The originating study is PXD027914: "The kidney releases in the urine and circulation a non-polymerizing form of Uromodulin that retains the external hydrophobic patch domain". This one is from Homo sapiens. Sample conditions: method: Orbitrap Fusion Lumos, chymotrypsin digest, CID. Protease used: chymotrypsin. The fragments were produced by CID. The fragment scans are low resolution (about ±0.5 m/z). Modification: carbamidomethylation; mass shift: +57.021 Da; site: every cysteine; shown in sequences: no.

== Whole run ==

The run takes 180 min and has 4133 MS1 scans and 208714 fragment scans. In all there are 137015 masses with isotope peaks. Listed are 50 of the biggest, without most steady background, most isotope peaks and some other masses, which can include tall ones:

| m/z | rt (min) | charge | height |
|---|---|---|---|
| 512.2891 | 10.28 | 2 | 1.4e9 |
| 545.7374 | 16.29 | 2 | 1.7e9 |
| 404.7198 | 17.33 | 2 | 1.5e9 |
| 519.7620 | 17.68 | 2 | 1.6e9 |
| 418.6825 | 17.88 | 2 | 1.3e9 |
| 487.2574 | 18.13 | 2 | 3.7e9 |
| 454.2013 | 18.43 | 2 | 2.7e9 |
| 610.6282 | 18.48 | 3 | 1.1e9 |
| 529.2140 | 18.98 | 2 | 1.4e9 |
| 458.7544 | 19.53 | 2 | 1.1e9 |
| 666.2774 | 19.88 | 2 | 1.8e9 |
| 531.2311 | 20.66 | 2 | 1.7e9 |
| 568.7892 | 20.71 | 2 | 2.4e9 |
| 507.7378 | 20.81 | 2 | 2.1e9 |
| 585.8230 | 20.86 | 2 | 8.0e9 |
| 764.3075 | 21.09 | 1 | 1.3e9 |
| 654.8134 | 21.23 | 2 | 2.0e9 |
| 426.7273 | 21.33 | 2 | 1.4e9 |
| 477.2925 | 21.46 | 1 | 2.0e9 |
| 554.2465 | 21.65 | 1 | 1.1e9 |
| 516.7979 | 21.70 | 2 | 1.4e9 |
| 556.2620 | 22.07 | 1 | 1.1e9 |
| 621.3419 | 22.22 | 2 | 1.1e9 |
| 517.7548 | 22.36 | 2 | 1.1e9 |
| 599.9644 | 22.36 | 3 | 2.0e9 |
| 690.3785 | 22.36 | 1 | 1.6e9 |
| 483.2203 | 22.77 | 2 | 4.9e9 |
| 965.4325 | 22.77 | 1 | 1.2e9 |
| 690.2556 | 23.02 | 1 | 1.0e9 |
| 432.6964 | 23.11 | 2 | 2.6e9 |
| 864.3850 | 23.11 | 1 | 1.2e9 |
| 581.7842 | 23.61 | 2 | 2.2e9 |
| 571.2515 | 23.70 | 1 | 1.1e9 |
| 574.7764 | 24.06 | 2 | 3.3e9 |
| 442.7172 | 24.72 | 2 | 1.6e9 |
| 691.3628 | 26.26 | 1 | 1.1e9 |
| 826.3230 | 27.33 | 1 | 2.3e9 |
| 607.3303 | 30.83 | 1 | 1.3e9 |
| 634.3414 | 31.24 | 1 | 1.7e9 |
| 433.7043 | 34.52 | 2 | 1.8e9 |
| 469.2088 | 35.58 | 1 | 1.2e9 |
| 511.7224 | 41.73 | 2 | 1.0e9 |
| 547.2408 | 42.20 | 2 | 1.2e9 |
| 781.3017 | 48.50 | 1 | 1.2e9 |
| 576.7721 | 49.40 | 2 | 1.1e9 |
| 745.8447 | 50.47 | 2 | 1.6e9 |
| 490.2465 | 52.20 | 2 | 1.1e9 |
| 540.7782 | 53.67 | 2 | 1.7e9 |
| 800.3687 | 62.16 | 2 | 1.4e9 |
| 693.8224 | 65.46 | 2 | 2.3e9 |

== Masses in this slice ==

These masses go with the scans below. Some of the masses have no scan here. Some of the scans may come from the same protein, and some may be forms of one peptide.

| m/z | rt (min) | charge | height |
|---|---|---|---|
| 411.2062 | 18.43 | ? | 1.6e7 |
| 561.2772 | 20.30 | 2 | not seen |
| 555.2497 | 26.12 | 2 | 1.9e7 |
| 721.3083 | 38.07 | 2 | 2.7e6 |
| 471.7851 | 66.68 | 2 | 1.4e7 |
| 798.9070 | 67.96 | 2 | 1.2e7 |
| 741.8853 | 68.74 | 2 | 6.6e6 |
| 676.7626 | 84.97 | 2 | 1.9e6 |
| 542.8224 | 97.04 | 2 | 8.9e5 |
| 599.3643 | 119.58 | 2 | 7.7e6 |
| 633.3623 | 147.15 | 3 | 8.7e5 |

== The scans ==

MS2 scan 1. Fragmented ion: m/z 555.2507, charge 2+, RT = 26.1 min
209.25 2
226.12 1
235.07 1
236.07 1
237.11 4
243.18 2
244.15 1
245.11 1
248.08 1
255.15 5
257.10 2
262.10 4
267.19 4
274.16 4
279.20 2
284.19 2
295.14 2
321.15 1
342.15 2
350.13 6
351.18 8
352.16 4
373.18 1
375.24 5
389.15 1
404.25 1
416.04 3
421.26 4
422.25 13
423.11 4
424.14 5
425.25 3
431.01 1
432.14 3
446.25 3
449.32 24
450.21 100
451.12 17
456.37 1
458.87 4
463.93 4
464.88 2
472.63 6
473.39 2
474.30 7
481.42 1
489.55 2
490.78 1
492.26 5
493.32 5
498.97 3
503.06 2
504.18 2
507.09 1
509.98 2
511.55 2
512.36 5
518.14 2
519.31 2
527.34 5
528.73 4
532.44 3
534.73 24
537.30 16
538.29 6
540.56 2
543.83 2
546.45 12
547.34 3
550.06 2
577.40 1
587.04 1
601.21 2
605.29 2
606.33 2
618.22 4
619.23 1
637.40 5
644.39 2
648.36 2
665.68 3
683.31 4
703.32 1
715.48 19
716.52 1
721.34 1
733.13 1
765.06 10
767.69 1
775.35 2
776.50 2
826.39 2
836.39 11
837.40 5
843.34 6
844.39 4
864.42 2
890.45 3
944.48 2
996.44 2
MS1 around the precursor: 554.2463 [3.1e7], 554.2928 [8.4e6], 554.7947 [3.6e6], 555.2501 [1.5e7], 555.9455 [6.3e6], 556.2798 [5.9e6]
Plausible peptides:
#1 LCDDNPKTF - 0.99
From: Prolactin-inducible protein (PIP, P12273)
Peak annotations:
* 267.19 = y2+
* 274.16 = b2+
* 422.25 = b7++
* 474.30 = y4-H2O+
* 492.26 = y4+
* 546.45 = precursor-H2O++
* 618.22 = b5+
* 619.23 = b5+ isotope
* 715.48 = b6+
* 716.52 = b6+ isotope
* 836.39 = y7+
* 837.40 = y7+ isotope
* 843.34 = b7+
* 844.39 = b7+ isotope

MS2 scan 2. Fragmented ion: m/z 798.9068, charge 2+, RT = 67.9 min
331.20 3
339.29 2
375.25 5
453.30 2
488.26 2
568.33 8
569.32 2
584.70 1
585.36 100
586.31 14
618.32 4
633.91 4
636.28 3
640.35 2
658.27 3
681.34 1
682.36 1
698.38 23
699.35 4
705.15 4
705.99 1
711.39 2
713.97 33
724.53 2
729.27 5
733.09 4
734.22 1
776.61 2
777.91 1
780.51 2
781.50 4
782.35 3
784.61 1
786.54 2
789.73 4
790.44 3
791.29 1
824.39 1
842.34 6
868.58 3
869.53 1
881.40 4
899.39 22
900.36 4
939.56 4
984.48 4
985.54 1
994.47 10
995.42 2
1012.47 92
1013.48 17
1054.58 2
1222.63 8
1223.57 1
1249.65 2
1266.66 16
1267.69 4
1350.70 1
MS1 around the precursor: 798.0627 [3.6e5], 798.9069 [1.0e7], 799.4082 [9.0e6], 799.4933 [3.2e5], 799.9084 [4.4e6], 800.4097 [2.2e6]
Plausible peptides:
#1 GICPDDAAVIPIKNN - 0.99
From: Prolactin-inducible protein (PIP, P12273)
Peak annotations:
* 331.20 = b3+
* 375.25 = y3+
* 488.26 = y4+
* 568.33 = y5-NH3+
* 569.32 = y5-NH3+ isotope
* 585.36 = y5+
* 586.31 = y5+ isotope
* 633.91 = y12++
* 658.27 = b6+
* 698.38 = y6+
* 699.35 = y6+ isotope
* 713.97 = y13++
* 729.27 = b7+
* 780.51 = y7-NH3+
* 868.58 = y8+
* 869.53 = y8+ isotope
* 881.40 = b9-H2O+
* 899.39 = b9+
* 900.36 = b9+ isotope
* 939.56 = y9+
* 984.48 = a10+
* 994.47 = b10-H2O+
* 995.42 = b10-H2O+ isotope
* 1012.47 = b10+
* 1013.48 = b10+ isotope
* 1222.63 = b12+
* 1223.57 = b12+ isotope
* 1266.66 = y12+
* 1267.69 = y12+ isotope
* 1350.70 = b13+

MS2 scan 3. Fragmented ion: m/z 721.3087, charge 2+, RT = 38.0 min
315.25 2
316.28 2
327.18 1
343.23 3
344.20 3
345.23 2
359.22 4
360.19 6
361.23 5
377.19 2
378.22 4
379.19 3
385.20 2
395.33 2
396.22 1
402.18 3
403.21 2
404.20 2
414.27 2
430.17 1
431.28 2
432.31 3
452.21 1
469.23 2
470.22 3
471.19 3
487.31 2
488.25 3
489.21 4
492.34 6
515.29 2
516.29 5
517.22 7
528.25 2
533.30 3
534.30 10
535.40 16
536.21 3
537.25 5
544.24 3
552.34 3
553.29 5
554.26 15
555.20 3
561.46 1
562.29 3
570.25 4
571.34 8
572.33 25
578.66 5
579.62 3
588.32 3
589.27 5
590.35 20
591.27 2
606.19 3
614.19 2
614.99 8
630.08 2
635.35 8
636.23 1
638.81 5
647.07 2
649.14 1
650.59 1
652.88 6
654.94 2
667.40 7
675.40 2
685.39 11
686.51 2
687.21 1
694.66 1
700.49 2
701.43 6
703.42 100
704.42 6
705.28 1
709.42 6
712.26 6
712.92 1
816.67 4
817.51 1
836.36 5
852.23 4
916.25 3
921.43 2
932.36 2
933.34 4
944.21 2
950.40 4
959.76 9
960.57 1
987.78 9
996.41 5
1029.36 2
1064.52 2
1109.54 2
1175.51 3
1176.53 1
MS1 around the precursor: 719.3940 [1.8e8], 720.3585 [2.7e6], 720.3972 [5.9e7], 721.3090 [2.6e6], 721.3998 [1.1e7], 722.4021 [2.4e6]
Compared with scan 1, this peptide measures about 332.12 Da heavier. Recurring here: that scan's y4+. Shifted by that mass: scan 1's b5+ to 950.40 (b8+ here), b7+ to 1175.51 (b10+ here).
Plausible peptides:
#1 TACLCDDNPKTF - 0.99
From: Prolactin-inducible protein (PIP, P12273)
Peak annotations:
* 378.22 = y3-NH3+
* 395.33 = y3+
* 492.34 = y4+
* 635.35 = y10++
* 703.42 = b6-H2O+ or y6-H2O+
* 933.34 = b8-NH3+
* 950.40 = b8+
* 996.41 = y8+
* 1109.54 = y9+
* 1175.51 = b10+
* 1176.53 = b10+ isotope

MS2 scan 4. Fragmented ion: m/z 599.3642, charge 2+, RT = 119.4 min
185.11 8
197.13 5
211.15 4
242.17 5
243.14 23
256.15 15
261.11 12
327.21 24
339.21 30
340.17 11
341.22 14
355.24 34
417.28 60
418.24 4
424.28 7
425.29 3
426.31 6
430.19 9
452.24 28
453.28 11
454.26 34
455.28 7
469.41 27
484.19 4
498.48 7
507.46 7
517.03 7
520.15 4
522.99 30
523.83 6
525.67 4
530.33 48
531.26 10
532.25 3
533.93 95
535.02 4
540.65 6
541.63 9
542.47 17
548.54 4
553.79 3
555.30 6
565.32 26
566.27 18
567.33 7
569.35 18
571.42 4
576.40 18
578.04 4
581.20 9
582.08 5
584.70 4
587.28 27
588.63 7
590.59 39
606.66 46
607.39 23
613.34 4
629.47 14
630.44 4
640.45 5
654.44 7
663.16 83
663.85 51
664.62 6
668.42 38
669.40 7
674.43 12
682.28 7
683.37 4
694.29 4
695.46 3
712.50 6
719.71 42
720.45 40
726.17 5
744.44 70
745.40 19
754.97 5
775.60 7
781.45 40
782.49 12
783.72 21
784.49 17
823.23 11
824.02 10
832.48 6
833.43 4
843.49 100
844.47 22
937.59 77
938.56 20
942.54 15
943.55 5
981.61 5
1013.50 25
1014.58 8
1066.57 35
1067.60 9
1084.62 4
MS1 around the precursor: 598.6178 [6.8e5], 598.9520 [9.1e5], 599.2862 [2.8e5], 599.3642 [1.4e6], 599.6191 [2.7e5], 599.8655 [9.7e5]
Plausible peptides:
#1 IAAVVDVIREL - 0.99
From: Prolactin-inducible protein (PIP, P12273)
Peak annotations:
* 185.11 = b2+
* 243.14 = y2-H2O+
* 256.15 = b3+
* 261.11 = y2+
* 327.21 = a4+
* 355.24 = b4+
* 417.28 = y3+
* 418.24 = y3+ isotope
* 426.31 = a5+
* 454.26 = b5+
* 455.28 = b5+ isotope
* 469.41 = b9++
* 530.33 = y4+
* 531.26 = y4+ isotope
* 533.93 = b10++ or y10-H2O++
* 569.35 = b6+
* 590.59 = precursor-H2O++
* 629.47 = y5+
* 630.44 = y5+ isotope
* 640.45 = a7+
* 668.42 = b7+
* 669.40 = b7+ isotope
* 744.44 = y6+
* 745.40 = y6+ isotope
* 781.45 = b8+
* 782.49 = b8+ isotope
* 843.49 = y7+
* 844.47 = y7+ isotope
* 937.59 = b9+
* 938.56 = b9+ isotope
* 942.54 = y8+
* 943.55 = y8+ isotope
* 1013.50 = y9+
* 1014.58 = y9+ isotope
* 1066.57 = b10+
* 1084.62 = y10+

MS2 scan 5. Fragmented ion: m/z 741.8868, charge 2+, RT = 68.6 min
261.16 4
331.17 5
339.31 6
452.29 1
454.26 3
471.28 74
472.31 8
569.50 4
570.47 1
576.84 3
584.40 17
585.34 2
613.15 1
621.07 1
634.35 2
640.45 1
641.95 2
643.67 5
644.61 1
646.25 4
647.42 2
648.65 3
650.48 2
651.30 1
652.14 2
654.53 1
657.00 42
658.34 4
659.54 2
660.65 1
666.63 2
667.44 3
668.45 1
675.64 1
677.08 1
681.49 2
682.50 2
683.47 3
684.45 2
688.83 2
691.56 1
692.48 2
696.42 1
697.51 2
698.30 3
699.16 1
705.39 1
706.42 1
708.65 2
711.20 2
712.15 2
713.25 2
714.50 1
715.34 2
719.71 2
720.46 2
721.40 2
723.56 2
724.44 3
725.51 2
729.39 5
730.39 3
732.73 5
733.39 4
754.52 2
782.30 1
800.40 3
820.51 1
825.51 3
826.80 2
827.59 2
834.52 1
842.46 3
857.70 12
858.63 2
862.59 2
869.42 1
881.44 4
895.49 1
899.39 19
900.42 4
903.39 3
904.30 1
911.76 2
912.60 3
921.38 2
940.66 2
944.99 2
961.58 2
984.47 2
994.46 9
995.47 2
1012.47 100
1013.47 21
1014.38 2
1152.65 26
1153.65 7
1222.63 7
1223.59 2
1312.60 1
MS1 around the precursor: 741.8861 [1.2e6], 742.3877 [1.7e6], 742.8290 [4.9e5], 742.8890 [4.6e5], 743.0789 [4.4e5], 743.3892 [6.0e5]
Relative to scan 2, this peptide measures about 114.04 Da lighter. The peaks in common include that scan's b3+, b6+, b7+, b9+, b10+ and b12+. Shifted by that mass: that scan's y3+ to 261.16 (y2+ here), y5+ to 471.28 (y4+ here), y6+ to 584.40 (y5+ here), y9+ to 825.51 (y8+ here), y12+ to 1152.65 (y11+ here).
Plausible peptides:
#1 GICPDDAAVIPIKN - 0.99
From: Prolactin-inducible protein (PIP, P12273)
Peak annotations:
* 261.16 = y2+
* 331.17 = b3+
* 454.26 = y4-NH3+
* 471.28 = y4+
* 472.31 = y4+ isotope
* 576.84 = y11++
* 584.40 = y5+
* 585.34 = y5+ isotope
* 657.00 = y12++
* 658.34 = b6+
* 659.54 = b6+ isotope
* 683.47 = y6+
* 711.20 = b7-H2O+
* 729.39 = b7+
* 730.39 = b7+ isotope
* 800.40 = b8+
* 825.51 = y8+
* 881.44 = b9-H2O+
* 899.39 = b9+
* 900.42 = b9+ isotope
* 940.66 = y9+
* 984.47 = a10+
* 994.46 = b10-H2O+
* 995.47 = b10-H2O+ isotope
* 1012.47 = b10+
* 1013.47 = b10+ isotope
* 1152.65 = y11+
* 1153.65 = y11+ isotope
* 1222.63 = b12+
* 1223.59 = b12+ isotope

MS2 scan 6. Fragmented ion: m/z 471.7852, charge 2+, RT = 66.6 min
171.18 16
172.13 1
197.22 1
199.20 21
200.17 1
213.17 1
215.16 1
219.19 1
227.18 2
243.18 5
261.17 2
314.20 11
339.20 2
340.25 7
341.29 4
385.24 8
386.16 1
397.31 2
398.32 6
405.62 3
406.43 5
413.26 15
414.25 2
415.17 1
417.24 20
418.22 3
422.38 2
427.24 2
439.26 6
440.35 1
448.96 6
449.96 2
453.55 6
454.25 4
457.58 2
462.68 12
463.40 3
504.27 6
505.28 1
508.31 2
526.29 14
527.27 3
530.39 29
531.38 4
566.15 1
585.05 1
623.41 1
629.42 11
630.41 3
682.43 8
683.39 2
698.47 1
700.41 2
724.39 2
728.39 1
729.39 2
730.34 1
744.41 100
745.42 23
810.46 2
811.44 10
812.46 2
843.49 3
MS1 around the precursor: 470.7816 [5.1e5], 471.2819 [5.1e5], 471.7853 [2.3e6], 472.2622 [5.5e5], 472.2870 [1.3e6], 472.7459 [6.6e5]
Relative to scan 4, this peptide measures about 255.16 Da lighter. Recurring here: scan 4's y3+, y4+, y5+, y6+ and y7+. Shifted by that mass: that scan's b5+ to 199.20 (b2+ here), b6+ to 314.20 (b3+ here), b7+ to 413.26 (b4+ here), b8+ to 526.29 (b5+ here), b9+ to 682.43 (b6+ here).
Plausible peptides:
#1 VVDVIREL - 0.99
From: Prolactin-inducible protein (PIP, P12273)
Peak annotations:
* 171.18 = a2+
* 199.20 = b2+
* 243.18 = y2-H2O+
* 314.20 = b3+
* 385.24 = a4+
* 413.26 = b4+
* 414.25 = b4+ isotope
* 417.24 = y3+
* 418.22 = y3+ isotope
* 462.68 = precursor-H2O++
* 526.29 = b5+
* 527.27 = b5+ isotope
* 530.39 = y4+
* 531.38 = y4+ isotope
* 629.42 = y5+
* 630.41 = y5+ isotope
* 682.43 = b6+
* 683.39 = b6+ isotope
* 744.41 = y6+
* 745.42 = y6+ isotope
* 811.44 = b7+
* 812.46 = b7+ isotope
* 843.49 = y7+

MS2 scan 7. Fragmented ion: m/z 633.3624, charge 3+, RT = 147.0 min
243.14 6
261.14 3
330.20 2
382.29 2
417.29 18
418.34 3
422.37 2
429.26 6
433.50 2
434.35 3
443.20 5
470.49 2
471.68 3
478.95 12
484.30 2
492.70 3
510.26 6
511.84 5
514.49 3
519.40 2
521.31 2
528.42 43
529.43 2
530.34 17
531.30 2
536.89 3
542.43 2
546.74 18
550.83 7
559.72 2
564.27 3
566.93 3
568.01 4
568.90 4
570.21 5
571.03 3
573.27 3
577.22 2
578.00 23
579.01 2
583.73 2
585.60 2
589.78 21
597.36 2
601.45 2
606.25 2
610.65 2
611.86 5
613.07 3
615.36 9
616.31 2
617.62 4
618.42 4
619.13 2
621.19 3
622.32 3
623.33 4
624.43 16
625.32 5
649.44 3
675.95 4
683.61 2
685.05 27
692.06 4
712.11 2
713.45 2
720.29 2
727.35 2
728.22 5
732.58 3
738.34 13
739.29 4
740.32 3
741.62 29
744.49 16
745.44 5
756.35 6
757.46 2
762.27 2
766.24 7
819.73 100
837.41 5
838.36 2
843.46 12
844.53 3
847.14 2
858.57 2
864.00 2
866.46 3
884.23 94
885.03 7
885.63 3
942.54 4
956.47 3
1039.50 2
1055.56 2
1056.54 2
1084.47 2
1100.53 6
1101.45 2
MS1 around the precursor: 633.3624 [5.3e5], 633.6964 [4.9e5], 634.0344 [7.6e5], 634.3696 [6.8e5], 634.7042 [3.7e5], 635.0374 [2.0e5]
Compared with scan 4, the neutral mass is about 700.35 Da heavier. The peaks in common include that scan's y2+, y3+, y4+, y6+, y7+ and y8+. Shifted by that mass, divided by the ion's charge: scan 4's b3+ to 956.47 (b9+ here), b4+ to 1055.56 (b10+ here), b9++ to 819.73 (b15++ here).
Plausible peptides:
#1 TN[Deamidated]RTVQIAAVVDVIREL - 0.80
#2 TNRTVQ[Deamidated]IAAVVDVIREL - 0.10
From: Prolactin-inducible protein (PIP, P12273)
Peak annotations, taking the likeliest candidate:
* 243.14 = y2-H2O+
* 261.14 = y2+
* 417.29 = y3+
* 418.34 = y3+ isotope
* 443.20 = b8++
* 478.95 = b9++
* 528.42 = b10++
* 530.34 = y4+
* 531.30 = y4+ isotope
* 546.74 = b15+++
* 573.27 = b5+
* 578.00 = b11++
* 589.78 = b16+++
* 685.05 = b13++
* 741.62 = b14++
* 744.49 = y6+
* 745.44 = y6+ isotope
* 819.73 = b15++
* 843.46 = y7+
* 844.53 = y7+ isotope
* 884.23 = b16++
* 942.54 = y8+
* 956.47 = b9+
* 1055.56 = b10+
* 1056.54 = b10+ isotope

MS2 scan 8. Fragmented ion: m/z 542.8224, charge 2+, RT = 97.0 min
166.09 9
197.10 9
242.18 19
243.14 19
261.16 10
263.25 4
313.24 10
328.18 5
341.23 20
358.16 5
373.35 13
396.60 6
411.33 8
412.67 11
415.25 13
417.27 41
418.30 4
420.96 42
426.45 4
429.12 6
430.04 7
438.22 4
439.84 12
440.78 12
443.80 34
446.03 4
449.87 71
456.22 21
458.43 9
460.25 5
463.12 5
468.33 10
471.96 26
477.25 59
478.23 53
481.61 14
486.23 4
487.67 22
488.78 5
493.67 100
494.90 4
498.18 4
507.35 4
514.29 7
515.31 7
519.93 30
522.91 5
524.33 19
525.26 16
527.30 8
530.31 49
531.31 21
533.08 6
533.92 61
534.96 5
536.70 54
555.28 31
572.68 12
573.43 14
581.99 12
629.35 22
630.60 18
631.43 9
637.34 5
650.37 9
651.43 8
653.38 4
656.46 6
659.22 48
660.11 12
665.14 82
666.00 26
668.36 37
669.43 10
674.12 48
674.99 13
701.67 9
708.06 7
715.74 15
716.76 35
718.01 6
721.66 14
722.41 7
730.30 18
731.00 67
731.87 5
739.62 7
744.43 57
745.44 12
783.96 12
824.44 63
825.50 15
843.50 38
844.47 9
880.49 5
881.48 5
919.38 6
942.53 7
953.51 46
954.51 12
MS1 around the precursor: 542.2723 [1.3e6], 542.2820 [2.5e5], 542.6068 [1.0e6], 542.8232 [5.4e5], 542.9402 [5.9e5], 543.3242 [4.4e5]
Relative to scan 4, the neutral mass is about 113.08 Da lighter. Shared peaks include that scan's y2+, y3+, y4+, y5+, y6+, y7+ and y8+. Moved by the same mass: scan 4's b4+ to 242.18 (b3+ here), b5+ to 341.23 (b4+ here), b6+ to 456.22 (b5+ here), b7+ to 555.28 (b6+ here), b8+ to 668.36 (b7+ here).
Plausible peptides:
#1 AAVVDVIREL - 0.99
From: Prolactin-inducible protein (PIP, P12273)
Peak annotations:
* 242.18 = b3+
* 261.16 = y2+
* 313.24 = a4+
* 341.23 = b4+
* 417.27 = y3+
* 418.30 = y3+ isotope
* 438.22 = b5-H2O+
* 456.22 = b5+
* 471.96 = y8++
* 477.25 = b9++
* 507.35 = y9++
* 527.30 = a6+
* 530.31 = y4+
* 531.31 = y4+ isotope
* 533.92 = precursor-H2O++
* 555.28 = b6+
* 629.35 = y5+
* 650.37 = b7-H2O+
* 668.36 = b7+
* 669.43 = b7+ isotope
* 744.43 = y6+
* 745.44 = y6+ isotope
* 824.44 = b8+
* 843.50 = y7+
* 844.47 = y7+ isotope
* 942.53 = y8+
* 953.51 = b9+
* 954.51 = b9+ isotope

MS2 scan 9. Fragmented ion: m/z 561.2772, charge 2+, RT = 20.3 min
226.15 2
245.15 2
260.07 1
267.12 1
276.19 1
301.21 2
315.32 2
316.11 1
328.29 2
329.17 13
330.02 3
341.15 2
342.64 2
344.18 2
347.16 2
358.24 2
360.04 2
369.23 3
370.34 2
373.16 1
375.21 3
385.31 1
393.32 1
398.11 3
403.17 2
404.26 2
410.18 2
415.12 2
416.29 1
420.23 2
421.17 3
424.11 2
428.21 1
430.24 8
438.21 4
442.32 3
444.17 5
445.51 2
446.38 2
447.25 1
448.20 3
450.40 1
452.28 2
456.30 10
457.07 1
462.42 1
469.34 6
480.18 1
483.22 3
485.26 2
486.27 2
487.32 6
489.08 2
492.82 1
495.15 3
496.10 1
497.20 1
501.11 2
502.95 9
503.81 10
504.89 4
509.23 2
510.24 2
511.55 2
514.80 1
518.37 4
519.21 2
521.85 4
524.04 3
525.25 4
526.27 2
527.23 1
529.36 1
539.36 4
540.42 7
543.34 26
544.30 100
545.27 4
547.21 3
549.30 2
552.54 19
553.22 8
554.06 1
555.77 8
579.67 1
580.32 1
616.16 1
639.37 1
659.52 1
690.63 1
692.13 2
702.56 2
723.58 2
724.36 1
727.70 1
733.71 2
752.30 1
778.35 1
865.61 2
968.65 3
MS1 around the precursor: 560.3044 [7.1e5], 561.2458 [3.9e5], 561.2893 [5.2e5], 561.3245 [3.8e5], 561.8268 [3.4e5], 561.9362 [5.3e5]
Plausible peptides: no peptide assigned

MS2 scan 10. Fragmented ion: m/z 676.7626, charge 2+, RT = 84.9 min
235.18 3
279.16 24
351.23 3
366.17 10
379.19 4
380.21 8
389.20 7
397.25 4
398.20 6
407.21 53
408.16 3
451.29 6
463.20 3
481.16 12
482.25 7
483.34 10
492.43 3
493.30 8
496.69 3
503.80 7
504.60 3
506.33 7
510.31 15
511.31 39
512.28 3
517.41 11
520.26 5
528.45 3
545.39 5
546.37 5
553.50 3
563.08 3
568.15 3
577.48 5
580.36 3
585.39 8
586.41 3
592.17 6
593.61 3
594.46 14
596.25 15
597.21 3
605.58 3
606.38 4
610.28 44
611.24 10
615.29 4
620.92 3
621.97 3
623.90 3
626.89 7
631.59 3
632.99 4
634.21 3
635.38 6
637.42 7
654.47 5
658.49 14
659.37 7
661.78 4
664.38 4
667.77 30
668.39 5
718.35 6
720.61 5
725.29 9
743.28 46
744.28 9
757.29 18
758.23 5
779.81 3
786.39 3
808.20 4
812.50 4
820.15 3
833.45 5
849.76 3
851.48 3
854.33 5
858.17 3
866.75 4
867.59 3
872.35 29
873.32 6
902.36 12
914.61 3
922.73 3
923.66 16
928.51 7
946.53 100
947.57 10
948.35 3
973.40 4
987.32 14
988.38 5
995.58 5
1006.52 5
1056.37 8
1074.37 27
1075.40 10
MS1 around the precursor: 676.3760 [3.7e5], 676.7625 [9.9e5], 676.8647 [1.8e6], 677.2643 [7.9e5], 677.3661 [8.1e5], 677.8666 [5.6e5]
Plausible peptides:
#1 TN[Deamidated]YTDFEDSPY - 0.85
From: Tetraspanin-1 (TSPAN1, O60635)
Peak annotations:
* 279.16 = y2+
* 366.17 = y3+
* 380.21 = b3+
* 481.16 = y4+ or b4+
* 596.25 = b5+
* 597.21 = b5+ isotope
* 610.28 = y5+
* 611.24 = y5+ isotope
* 667.77 = precursor-H2O++
* 725.29 = b6-H2O+
* 743.28 = b6+
* 744.28 = b6+ isotope
* 757.29 = y6+
* 758.23 = y6+ isotope
* 872.35 = y7+ or b7+
* 973.40 = y8+
* 987.32 = b8+
* 988.38 = b8+ isotope
* 1056.37 = b9-H2O+
* 1074.37 = b9+
* 1075.40 = b9+ isotope

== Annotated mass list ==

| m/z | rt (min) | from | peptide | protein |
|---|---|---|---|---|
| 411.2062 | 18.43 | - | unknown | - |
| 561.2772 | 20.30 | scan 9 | unknown | - |
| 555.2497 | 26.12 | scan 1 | LCDDNPKTF | PIP |
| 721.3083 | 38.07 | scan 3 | TACLCDDNPKTF | PIP |
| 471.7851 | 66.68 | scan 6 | VVDVIREL | PIP |
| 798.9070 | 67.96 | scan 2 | GICPDDAAVIPIKNN | PIP |
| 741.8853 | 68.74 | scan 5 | GICPDDAAVIPIKN | PIP |
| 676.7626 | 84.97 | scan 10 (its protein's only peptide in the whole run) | TN[Deamidated]YTDFEDSPY | TSPAN1 (rests on one peptide) |
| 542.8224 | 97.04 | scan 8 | AAVVDVIREL | PIP |
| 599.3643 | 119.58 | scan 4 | IAAVVDVIREL | PIP |
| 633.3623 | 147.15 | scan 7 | TN[Deamidated]RTVQIAAVVDVIREL (site uncertain) | PIP |

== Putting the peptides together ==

- Scans 1, 2, 3, 4, 5, 6, 7 and 8: 8 peptides of Prolactin-inducible protein (PIP, P12273). These scans cover residues 87-98 and 104-135 of its 146 residues.